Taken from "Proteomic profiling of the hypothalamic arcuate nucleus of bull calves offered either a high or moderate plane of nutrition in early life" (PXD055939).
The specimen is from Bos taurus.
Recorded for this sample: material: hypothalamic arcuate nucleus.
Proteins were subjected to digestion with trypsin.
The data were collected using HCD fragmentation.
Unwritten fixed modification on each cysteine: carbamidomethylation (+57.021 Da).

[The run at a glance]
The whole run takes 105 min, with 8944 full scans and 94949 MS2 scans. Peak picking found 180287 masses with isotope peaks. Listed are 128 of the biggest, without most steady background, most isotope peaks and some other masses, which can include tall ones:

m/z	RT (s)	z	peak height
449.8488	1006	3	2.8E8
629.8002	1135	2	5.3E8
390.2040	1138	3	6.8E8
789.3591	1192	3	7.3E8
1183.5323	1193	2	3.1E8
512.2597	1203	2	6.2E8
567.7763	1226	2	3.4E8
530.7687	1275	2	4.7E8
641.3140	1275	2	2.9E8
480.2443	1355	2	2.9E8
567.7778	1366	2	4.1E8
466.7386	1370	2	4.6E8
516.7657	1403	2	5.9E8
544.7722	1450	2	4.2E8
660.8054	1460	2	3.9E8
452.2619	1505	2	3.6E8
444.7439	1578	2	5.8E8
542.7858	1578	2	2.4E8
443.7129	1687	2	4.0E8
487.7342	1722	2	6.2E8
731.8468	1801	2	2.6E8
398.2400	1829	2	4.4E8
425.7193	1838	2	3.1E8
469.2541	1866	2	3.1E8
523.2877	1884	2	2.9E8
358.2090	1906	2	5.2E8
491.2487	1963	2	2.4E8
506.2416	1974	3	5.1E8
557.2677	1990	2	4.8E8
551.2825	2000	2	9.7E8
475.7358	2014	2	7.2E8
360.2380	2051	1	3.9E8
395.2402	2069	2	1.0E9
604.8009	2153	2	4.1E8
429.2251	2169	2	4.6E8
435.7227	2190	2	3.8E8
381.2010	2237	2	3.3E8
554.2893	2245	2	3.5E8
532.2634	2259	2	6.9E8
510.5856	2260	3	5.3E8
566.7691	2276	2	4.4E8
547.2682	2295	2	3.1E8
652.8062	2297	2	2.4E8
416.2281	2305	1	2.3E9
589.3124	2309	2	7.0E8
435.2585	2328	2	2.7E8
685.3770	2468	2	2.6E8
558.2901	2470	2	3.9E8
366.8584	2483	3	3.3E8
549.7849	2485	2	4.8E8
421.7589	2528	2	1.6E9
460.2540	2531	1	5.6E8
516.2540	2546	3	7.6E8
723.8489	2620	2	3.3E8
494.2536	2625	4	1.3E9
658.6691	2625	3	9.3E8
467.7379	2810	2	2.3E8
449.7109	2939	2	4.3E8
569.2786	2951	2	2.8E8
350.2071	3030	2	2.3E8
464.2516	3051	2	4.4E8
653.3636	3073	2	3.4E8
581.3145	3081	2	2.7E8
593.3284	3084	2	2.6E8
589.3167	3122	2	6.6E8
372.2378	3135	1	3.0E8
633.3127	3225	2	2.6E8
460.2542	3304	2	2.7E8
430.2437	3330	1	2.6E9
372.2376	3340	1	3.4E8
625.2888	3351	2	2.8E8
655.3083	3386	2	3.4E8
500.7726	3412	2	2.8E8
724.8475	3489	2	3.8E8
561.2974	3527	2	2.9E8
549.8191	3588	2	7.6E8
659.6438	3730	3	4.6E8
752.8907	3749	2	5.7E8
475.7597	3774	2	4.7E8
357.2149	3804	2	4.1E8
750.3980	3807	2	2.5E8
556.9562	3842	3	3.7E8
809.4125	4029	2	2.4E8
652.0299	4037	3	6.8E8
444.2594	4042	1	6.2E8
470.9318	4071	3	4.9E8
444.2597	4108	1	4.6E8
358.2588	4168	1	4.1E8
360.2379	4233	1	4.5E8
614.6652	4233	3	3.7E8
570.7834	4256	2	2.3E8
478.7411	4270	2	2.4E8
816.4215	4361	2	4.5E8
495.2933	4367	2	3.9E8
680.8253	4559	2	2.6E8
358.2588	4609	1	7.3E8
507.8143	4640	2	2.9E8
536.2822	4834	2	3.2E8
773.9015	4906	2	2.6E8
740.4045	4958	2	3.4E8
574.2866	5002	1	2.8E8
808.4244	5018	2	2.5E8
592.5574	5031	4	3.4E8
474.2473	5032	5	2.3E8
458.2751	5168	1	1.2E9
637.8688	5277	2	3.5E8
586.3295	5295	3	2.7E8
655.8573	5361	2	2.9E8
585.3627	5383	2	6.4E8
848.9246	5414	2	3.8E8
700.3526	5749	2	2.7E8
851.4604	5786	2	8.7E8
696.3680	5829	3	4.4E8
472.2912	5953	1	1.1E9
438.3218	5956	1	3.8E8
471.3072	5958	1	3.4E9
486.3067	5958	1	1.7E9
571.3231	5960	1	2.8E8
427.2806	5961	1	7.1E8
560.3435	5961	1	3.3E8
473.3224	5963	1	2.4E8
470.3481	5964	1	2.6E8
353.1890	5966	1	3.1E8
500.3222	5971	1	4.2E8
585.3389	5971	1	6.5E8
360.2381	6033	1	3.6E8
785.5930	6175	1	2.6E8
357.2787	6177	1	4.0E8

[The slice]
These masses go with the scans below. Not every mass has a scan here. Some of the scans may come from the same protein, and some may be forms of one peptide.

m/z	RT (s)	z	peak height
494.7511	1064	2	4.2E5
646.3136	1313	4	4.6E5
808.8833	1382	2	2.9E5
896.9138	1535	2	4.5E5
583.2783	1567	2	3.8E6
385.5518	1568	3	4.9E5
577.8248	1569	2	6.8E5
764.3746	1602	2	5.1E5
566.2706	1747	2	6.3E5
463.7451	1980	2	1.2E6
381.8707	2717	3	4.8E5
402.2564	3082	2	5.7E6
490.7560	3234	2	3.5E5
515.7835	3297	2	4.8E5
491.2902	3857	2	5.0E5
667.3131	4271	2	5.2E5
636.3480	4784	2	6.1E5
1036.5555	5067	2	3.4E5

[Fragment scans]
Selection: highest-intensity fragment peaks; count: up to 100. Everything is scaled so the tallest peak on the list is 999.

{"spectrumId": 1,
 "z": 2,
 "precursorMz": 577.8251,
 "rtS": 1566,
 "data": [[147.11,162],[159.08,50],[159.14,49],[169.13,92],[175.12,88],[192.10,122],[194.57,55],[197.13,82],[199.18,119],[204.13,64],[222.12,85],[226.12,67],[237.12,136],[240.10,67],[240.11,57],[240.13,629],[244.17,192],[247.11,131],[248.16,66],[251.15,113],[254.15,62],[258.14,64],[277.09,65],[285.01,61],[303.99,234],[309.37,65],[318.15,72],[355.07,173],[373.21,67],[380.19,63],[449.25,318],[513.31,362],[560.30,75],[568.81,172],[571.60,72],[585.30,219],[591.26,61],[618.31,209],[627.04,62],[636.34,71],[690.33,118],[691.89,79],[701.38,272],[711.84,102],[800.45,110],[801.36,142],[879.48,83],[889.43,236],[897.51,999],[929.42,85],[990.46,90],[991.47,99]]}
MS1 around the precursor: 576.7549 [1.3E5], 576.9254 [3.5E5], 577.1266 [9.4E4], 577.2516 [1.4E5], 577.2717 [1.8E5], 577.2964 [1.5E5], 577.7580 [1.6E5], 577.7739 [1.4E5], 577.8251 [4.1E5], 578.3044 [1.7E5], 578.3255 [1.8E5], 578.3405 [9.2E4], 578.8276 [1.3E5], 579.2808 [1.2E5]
Peak assignments:
| m/z | ion |
|---|---|
| 147.11 | y1 |
| 159.08 | int(GT) |
| 169.13 | int(PV-CO) |
| 197.13 | int(PV) |
| 240.13 | b2-H2O |
| 244.17 | y2 |
| 254.15 | int(PVG) |
| 258.14 | b2 |
| 449.25 | y9 2+ |
| 568.81 | parent-H2O 2+ |
| 701.38 | y7 |
| 800.45 | y8 |
| 879.48 | y9-H2O |
| 897.51 | y9 |
Putative IDs: {"EKPVGELGTPK": 0.99}

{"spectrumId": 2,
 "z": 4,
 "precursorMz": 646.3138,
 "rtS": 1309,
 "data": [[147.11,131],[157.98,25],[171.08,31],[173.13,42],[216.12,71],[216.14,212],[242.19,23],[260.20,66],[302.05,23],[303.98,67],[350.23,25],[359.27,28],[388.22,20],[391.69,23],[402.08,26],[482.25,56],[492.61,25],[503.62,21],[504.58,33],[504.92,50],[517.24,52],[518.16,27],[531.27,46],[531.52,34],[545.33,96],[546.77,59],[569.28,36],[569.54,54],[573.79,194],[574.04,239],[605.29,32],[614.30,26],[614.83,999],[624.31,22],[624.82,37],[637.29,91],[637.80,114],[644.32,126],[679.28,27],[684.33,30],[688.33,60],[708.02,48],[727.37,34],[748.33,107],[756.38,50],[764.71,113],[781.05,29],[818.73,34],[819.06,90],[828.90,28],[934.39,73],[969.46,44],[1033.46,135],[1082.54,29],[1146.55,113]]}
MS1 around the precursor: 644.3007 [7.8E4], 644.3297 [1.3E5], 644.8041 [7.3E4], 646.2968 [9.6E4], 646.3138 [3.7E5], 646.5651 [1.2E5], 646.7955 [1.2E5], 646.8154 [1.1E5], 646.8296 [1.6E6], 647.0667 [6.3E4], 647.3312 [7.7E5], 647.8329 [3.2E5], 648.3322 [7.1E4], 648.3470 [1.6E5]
Peak assignments: nothing assigned
Putative IDs: unidentified

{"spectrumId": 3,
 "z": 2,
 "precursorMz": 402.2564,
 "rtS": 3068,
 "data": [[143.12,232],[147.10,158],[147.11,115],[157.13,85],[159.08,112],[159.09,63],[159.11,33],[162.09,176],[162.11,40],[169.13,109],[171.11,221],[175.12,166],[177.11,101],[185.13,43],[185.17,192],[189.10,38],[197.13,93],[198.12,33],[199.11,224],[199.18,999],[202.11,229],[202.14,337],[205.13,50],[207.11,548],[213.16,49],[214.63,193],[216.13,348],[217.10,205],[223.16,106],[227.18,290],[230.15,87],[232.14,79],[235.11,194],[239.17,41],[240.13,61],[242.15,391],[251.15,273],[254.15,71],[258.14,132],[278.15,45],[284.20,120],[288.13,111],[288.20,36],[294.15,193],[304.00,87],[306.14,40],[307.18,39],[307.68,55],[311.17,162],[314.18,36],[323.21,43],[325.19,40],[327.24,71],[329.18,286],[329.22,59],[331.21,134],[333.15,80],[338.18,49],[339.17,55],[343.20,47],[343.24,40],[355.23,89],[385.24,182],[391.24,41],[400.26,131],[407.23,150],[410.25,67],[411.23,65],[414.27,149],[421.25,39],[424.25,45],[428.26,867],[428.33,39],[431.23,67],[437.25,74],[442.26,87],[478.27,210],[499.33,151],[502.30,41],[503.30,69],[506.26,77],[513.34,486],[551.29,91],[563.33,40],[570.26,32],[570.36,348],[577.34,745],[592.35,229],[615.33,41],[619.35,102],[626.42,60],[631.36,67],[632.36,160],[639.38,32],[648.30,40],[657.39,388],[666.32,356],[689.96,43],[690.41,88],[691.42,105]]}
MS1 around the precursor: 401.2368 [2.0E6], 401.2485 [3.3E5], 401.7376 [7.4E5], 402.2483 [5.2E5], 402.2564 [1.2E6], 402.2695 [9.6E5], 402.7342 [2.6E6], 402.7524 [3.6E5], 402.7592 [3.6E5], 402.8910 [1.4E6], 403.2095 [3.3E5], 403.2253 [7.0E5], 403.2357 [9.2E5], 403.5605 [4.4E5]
Peak assignments:
| m/z | ion |
|---|---|
| 147.11 | y1 |
| 199.18 | a2 |
| 227.18 | b2 |
| 230.15 | y2-CH4SO |
| 284.20 | int(IVA) |
| 294.15 | y2 |
| 407.23 | y3 |
| 414.27 | y4-CH4SO |
| 431.23 | int(VALM(ox)) |
| 478.27 | y4 |
| 513.34 | y5-CH4SO |
| 577.34 | y5 |
| 626.42 | y6-CH4SO |
| 639.38 | b6-H2O |
| 657.39 | b6 |
| 690.41 | y6 |
Putative IDs: {"LIVALM(ox)K": 0.85}

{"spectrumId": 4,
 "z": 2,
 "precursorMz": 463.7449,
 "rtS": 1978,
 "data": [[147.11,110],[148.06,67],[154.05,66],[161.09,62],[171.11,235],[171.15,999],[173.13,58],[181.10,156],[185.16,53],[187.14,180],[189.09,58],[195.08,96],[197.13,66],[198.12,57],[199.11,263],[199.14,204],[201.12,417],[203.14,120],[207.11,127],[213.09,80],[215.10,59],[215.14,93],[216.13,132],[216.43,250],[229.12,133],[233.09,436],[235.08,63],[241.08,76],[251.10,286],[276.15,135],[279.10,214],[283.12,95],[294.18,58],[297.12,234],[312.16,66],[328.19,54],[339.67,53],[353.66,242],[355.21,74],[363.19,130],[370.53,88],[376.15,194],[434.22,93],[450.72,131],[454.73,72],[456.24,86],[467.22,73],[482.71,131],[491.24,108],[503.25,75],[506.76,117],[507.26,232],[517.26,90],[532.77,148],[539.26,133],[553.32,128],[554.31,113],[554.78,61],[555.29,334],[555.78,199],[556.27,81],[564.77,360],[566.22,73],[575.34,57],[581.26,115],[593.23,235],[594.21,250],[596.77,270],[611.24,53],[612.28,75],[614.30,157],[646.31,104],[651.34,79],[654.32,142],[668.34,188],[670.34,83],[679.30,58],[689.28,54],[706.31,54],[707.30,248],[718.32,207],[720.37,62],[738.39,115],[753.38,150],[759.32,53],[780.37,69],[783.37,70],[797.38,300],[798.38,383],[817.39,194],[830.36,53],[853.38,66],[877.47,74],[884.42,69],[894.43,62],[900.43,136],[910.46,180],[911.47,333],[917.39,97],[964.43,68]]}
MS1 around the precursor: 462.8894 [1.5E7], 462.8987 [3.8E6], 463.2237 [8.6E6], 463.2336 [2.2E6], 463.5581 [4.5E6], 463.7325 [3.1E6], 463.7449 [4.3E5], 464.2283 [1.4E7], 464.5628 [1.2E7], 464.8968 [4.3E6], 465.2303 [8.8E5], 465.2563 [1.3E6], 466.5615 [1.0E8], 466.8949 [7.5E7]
Peak assignments:
| m/z | ion |
|---|---|
| 147.11 | y1 |
| 161.09 | a2 |
| 189.09 | b2 |
| 363.19 | y3 |
| 575.34 | y5 |
| 738.39 | y6 |
| 780.37 | b7 |
Putative IDs: {"TSYVLTDK": 0.90}
Apparently also in the isolation window: VVDLM(ox)VHM(ox)ASKE, 3+, precursor 464.23. Ions: y1 148.06, b2 199.14, y2 276.15, y4 434.22, y5 581.26, y6 718.32, y7 817.39

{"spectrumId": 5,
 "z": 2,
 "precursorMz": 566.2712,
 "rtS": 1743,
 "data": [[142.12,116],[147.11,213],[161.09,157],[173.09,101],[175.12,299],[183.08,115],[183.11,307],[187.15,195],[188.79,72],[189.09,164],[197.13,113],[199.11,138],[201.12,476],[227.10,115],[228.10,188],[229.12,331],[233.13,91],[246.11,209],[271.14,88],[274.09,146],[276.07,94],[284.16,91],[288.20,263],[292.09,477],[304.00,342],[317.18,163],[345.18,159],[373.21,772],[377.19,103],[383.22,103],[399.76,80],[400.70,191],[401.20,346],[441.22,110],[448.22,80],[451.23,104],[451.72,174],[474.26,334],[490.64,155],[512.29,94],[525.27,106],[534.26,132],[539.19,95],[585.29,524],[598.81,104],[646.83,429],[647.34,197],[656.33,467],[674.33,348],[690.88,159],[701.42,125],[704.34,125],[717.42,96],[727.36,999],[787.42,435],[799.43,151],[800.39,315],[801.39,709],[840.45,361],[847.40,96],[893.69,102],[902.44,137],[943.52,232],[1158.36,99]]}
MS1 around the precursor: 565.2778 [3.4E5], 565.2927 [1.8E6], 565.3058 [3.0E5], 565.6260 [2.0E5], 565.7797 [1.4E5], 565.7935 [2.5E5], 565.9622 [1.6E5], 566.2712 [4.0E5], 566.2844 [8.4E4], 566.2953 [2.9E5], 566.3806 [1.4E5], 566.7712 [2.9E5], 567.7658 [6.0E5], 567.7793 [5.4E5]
Peak assignments:
| m/z | ion |
|---|---|
| 147.11 | y1 |
| 228.10 | b3-CH4SO |
| 274.09 | b3-H2O |
| 292.09 | b3 |
| 373.21 | y3 |
| 585.29 | y5 |
| 656.33 | y6 |
| 727.36 | y7 |
| 840.45 | y8 |
Putative IDs: {"GSM(ox)IAAPDPEK": 0.99}

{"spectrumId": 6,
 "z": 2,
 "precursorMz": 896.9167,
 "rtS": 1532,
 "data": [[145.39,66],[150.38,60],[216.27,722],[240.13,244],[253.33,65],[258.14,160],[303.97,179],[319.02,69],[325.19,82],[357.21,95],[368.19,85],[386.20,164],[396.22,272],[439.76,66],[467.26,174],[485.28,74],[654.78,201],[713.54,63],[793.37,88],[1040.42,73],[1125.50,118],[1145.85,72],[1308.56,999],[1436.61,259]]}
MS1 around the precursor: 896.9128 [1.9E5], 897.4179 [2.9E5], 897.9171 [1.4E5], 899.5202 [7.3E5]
Peak assignments:
| m/z | ion |
|---|---|
| 240.13 | b3-H2O |
| 258.14 | b3 |
| 325.19 | int(VGAP) |
| 357.21 | b4 |
| 396.22 | b5-H2O |
| 467.26 | b6-H2O |
| 485.28 | b6 |
| 654.78 | y13 2+ |
| 793.37 | y8 |
| 1308.56 | y13 |
| 1436.61 | y15 |
Putative IDs: {"ASVVGAPSSEDTSQGSEGK": 0.60}

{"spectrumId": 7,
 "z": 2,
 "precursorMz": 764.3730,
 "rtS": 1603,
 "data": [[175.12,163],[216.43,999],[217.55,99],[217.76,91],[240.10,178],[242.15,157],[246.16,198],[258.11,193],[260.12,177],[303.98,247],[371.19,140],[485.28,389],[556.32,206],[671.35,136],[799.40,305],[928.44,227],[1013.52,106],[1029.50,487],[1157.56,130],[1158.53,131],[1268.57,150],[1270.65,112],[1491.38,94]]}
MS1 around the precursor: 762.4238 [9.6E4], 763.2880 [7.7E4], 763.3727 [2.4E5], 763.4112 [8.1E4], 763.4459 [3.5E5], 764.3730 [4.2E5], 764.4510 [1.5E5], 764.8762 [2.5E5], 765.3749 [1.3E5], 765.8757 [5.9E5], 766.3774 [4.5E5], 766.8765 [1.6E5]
Peak assignments:
| m/z | ion |
|---|---|
| 175.12 | y1 |
| 240.10 | b2-H2O |
| 242.15 | int(QL) |
| 246.16 | y2 |
| 258.11 | b2 |
| 371.19 | b3 |
| 485.28 | y5 |
| 556.32 | y6 |
| 671.35 | y7 |
| 799.40 | y8 |
| 928.44 | y9 |
| 1029.50 | y10 |
| 1157.56 | y11 |
| 1270.65 | y12 |
Putative IDs: {"EQLQTEQDAPAAAR": 0.99}

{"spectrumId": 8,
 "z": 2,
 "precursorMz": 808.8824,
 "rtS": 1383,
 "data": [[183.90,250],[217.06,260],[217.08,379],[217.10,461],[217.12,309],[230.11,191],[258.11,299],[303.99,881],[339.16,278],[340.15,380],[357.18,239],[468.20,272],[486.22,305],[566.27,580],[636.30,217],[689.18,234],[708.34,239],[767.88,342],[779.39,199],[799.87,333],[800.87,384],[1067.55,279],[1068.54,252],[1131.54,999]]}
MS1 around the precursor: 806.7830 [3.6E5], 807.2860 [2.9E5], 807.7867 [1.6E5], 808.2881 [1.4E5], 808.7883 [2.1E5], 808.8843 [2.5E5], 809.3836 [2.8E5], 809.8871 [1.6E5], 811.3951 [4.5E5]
Peak assignments:
| m/z | ion |
|---|---|
| 230.11 | a2 |
| 258.11 | b2 |
| 339.16 | b3-H2O |
| 340.15 | b3-NH3 |
| 357.18 | b3 |
| 468.20 | b4-H2O |
| 486.22 | b4 |
| 566.27 | y11 2+ |
| 636.30 | y6 |
| 799.87 | parent-H2O 2+ |
| 1067.55 | y11-CH4SO |
| 1131.54 | y11 |
Putative IDs: {"QEVEPQQAAGTM(ox)SPK": 0.90}

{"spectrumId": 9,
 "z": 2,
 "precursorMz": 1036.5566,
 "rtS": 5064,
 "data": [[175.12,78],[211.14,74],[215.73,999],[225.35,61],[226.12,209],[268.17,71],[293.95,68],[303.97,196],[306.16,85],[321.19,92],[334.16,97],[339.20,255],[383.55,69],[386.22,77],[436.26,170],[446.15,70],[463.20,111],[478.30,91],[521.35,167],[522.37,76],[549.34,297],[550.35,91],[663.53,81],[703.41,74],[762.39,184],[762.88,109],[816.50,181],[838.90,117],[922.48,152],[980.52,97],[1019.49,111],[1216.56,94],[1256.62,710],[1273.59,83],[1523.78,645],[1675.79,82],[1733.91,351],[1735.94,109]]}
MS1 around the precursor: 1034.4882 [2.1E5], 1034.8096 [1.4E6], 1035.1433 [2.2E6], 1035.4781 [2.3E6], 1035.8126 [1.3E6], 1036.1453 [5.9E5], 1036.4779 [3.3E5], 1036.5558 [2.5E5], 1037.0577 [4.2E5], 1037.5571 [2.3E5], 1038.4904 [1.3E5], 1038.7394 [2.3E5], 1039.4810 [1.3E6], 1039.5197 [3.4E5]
Peak assignments:
| m/z | ion |
|---|---|
| 175.12 | y1 |
| 211.14 | b2 |
| 226.12 | int(PQ) |
| 268.17 | int(PAV) |
| 321.19 | b3-H2O |
| 339.20 | b3 |
| 386.22 | y3 |
| 436.26 | b4 |
| 478.30 | int(PLPAV) |
| 521.35 | a5 |
| 549.34 | b5 |
| 762.39 | y14 2+ |
| 816.50 | b8 |
| 922.48 | y17-H2O 2+ |
| 1256.62 | y11 |
| 1523.78 | y14 |
| 1733.91 | y16 |
Putative IDs: {"LPQPLPAVPEELTEATPNR": 0.90}

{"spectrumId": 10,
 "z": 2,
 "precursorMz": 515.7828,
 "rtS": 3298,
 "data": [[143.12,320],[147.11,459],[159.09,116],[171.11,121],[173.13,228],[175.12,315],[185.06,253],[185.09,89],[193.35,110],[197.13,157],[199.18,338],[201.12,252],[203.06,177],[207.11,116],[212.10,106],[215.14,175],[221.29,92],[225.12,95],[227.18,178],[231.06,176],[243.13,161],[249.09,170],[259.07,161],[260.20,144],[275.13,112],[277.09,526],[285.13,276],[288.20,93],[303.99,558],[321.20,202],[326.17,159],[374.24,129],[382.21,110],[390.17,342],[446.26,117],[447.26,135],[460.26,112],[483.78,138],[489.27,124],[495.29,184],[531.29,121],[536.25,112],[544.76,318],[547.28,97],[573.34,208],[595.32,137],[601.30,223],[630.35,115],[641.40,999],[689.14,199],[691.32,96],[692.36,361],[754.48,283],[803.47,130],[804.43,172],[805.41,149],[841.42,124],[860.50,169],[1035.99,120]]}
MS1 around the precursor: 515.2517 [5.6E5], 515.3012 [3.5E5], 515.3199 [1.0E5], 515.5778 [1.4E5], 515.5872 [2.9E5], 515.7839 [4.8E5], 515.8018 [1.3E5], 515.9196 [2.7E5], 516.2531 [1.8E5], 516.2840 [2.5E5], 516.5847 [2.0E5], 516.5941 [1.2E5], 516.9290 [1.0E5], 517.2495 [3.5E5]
Peak assignments:
| m/z | ion |
|---|---|
| 147.11 | y1 |
| 249.09 | a2 |
| 259.07 | b2-H2O |
| 260.20 | y2 |
| 277.09 | b2 |
| 321.20 | y6 2+ |
| 326.17 | b3-CH4SO |
| 374.24 | y3 |
| 382.21 | int(PAVN) |
| 390.17 | b3 |
| 483.78 | parent-CH4SO 2+ |
| 641.40 | y6 |
| 754.48 | y7 |
Putative IDs: {"M(ox)ELPAVNLK": 0.99}

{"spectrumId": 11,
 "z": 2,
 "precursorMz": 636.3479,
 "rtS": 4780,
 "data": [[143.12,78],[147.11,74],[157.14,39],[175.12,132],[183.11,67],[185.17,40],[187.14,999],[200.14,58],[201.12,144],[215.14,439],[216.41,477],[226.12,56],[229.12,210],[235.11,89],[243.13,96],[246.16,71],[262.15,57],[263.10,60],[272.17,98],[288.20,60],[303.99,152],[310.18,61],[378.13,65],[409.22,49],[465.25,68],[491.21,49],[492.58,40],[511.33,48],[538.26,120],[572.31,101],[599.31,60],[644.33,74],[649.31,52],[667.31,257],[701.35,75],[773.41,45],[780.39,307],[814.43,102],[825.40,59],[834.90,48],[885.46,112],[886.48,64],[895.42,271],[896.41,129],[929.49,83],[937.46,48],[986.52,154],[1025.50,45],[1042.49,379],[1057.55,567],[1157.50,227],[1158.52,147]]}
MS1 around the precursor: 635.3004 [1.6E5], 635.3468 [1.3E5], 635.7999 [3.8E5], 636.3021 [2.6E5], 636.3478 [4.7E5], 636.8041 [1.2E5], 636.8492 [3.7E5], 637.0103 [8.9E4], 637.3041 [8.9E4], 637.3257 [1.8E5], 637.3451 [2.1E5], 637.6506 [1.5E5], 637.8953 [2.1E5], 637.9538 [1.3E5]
Peak assignments:
| m/z | ion |
|---|---|
| 147.11 | y1 |
| 187.14 | a2 |
| 215.14 | b2 |
| 310.18 | y2 |
| 572.31 | y4 |
| 701.35 | y5 |
| 814.43 | y6 |
| 885.46 | y7 |
| 986.52 | y8 |
| 1057.55 | y9 |
Putative IDs: {"TIATALEYVYK": 0.99}
Apparently also in the isolation window: IDFDLEEYAR, 2+, precursor 635.80. Ions: y1 175.12, b2 229.12, y2 246.16, y3 409.22, b4 491.21, y4 538.26, y5 667.31, y6 780.39, y8 1042.49

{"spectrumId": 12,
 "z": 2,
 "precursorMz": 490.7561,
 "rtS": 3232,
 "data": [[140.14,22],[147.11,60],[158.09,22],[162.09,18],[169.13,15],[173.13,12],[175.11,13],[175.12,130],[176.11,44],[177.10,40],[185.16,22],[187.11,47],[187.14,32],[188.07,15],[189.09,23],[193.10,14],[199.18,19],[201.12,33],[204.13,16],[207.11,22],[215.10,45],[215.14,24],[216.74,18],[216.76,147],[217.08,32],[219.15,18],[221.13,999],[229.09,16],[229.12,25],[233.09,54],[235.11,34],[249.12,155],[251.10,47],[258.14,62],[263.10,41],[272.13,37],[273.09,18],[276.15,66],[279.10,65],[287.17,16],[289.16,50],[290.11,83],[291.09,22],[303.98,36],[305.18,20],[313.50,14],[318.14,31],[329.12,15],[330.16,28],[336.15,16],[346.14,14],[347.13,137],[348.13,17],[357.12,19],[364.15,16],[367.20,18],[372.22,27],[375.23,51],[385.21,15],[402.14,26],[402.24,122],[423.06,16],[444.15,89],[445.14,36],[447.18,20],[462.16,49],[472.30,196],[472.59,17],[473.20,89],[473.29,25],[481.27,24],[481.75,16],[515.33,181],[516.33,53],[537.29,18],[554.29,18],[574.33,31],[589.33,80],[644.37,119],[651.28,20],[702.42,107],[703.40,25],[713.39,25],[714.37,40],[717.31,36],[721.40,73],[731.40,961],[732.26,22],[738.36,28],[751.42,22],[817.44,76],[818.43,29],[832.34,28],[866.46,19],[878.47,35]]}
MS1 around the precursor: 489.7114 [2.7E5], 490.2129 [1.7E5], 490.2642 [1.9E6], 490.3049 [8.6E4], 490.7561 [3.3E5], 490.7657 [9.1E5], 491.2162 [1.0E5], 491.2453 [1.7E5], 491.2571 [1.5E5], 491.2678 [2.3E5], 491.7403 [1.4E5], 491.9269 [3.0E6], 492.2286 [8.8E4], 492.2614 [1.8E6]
Peak assignments:
| m/z | ion |
|---|---|
| 158.09 | y1-NH3 |
| 175.12 | y1 |
| 251.10 | a2 |
| 279.10 | b2 |
| 375.23 | y3 |
| 481.75 | parent-H2O 2+ |
| 589.33 | y5 |
| 702.42 | y6 |
| 817.44 | y7 |
Putative IDs: {"YDLVDVTR": 0.90}

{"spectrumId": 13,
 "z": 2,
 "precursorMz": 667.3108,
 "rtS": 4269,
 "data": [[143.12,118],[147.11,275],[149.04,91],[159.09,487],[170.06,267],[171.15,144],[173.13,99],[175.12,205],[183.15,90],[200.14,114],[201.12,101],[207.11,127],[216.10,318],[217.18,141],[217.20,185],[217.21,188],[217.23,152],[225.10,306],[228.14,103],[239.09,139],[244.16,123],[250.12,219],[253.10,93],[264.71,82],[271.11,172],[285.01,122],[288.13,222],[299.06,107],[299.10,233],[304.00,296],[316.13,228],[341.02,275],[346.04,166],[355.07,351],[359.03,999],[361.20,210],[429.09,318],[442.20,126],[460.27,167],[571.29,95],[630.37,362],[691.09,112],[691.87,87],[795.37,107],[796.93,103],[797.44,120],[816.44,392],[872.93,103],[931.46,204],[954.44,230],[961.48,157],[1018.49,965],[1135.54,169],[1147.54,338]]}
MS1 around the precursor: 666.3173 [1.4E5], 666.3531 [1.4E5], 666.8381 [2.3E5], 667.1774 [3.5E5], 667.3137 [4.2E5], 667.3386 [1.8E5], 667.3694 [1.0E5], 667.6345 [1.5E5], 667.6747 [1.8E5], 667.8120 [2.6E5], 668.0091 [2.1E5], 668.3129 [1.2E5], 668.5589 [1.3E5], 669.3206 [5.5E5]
Peak assignments:
| m/z | ion |
|---|---|
| 159.09 | immonium W |
| 175.12 | y1 |
| 288.13 | a2 |
| 316.13 | b2 |
| 361.20 | y2 |
| 460.27 | y3 |
| 630.37 | y5 |
| 816.44 | y7 |
| 931.46 | y8 |
| 1018.49 | y9 |
| 1147.54 | y10 |
Putative IDs: {"WESDGEGLVWR": 0.99}

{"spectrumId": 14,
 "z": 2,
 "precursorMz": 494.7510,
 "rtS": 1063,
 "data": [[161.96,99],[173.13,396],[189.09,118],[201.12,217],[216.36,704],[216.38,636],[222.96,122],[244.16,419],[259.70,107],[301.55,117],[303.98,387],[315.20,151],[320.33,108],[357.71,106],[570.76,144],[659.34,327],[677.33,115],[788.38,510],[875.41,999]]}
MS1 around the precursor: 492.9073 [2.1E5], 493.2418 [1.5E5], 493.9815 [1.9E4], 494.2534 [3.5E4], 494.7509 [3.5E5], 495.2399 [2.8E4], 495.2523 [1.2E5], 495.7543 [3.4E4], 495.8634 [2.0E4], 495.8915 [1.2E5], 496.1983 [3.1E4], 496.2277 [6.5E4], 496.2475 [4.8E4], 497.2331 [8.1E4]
Peak assignments:
| m/z | ion |
|---|---|
| 173.13 | a2 |
| 201.12 | b2 |
| 244.16 | y2 |
| 315.20 | y3 |
| 659.34 | y6 |
| 788.38 | y7 |
| 875.41 | y8 |
Putative IDs: {"LSEDQTAPK": 0.99}

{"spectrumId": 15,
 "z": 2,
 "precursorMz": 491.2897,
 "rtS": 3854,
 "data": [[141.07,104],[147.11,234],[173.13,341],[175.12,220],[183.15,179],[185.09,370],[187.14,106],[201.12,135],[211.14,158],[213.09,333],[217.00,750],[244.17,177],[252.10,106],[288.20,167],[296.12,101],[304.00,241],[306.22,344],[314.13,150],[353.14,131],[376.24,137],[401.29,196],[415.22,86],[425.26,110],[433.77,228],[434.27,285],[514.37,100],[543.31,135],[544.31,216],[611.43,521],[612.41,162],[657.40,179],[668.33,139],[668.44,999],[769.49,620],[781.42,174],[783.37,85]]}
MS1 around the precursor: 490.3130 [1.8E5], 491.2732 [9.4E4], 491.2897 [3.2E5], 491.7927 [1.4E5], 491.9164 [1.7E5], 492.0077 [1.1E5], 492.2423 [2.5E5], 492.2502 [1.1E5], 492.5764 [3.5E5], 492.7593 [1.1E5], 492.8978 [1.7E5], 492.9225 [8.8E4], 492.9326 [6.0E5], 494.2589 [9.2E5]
Peak assignments:
| m/z | ion |
|---|---|
| 175.12 | y1 |
| 183.15 | int(PL-CO) |
| 185.09 | a2 |
| 211.14 | int(PL) |
| 213.09 | b2 |
| 288.20 | y2 |
| 296.12 | b3-H2O |
| 306.22 | y5 2+ |
| 314.13 | b3 |
| 353.14 | b4-H2O |
| 376.24 | y7-H2O 2+ |
| 401.29 | y3 |
| 425.26 | y8-NH3 2+ |
| 433.77 | y8 2+ |
| 514.37 | y4 |
| 611.43 | y5 |
| 668.44 | y6 |
| 769.49 | y7 |
Putative IDs: {"DPTGPLLLR": 0.99}

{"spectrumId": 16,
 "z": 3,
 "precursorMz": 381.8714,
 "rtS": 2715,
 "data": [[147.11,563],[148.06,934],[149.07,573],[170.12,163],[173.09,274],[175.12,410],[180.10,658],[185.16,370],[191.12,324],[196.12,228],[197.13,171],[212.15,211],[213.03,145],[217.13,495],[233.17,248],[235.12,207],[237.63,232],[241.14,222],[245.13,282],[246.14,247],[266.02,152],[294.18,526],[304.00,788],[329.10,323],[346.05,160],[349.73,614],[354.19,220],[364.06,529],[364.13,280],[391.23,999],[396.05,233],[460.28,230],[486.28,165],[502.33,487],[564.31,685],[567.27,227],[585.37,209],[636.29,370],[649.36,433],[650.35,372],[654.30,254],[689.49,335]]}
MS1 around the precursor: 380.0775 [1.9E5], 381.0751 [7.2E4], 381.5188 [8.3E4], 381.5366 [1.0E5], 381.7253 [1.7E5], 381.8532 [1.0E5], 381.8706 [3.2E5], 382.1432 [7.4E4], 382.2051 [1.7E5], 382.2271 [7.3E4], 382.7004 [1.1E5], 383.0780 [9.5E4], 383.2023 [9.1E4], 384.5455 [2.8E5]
Peak assignments:
| m/z | ion |
|---|---|
| 147.11 | y1 |
| 196.12 | y3 2+ |
| 294.18 | y2 |
| 391.23 | y3 |
| 567.27 | b5 |
| 636.29 | b6-H2O |
| 654.30 | b6 |
Putative IDs: {"LHQGMSVPFK": 0.98}

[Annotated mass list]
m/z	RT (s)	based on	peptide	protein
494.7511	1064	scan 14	LSEDQTAPK	TCOF1
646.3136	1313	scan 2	unknown	-
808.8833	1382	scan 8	QEVEPQQAAGTM(ox)SPK	TCOF1
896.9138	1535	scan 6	ASVVGAPSSEDTSQGSEGK (uncertain)	TCOF1, if the peptide is right
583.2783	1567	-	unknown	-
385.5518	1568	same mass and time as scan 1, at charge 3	EKPVGELGTPK	TCOF1
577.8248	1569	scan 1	EKPVGELGTPK	TCOF1
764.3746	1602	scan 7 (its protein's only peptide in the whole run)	EQLQTEQDAPAAAR	RNF170 (rests on one peptide)
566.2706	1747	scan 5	GSM(ox)IAAPDPEK	MAN2C1
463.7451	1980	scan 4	TSYVLTDK	a variant or close relative of MAN2C1
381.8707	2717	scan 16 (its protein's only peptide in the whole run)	LHQGMSVPFK	LAMTOR4 (rests on one peptide)
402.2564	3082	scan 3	LIVALM(ox)K	ANXA5
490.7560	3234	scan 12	YDLVDVTR	NAGLU
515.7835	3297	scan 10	M(ox)ELPAVNLK	AGTRAP
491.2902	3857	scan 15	DPTGPLLLR	MAN2C1
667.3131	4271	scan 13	WESDGEGLVWR	MAN2C1
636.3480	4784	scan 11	TIATALEYVYK	BLOC1S1
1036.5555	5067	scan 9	LPQPLPAVPEELTEATPNR	NAGLU

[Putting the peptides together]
- Scans 1, 8 and 14: 3 peptides of Treacle ribosome biogenesis factor 1 (TCOF1, E1BHU1). These scans cover residues 1222-1236, 1321-1329 and 1387-1397 of its 1458 residues. Scan 6 may belong here too.
- Scans 4, 5, 13 and 15: 4 peptides of alpha-mannosidase (MAN2C1, F1MWT0) or of its close relatives.
- Scans 9 and 12: 2 peptides of Alpha-N-acetylglucosaminidase (NAGLU, G3MXZ7). These scans cover residues 110-128 and 558-565 of its 741 residues.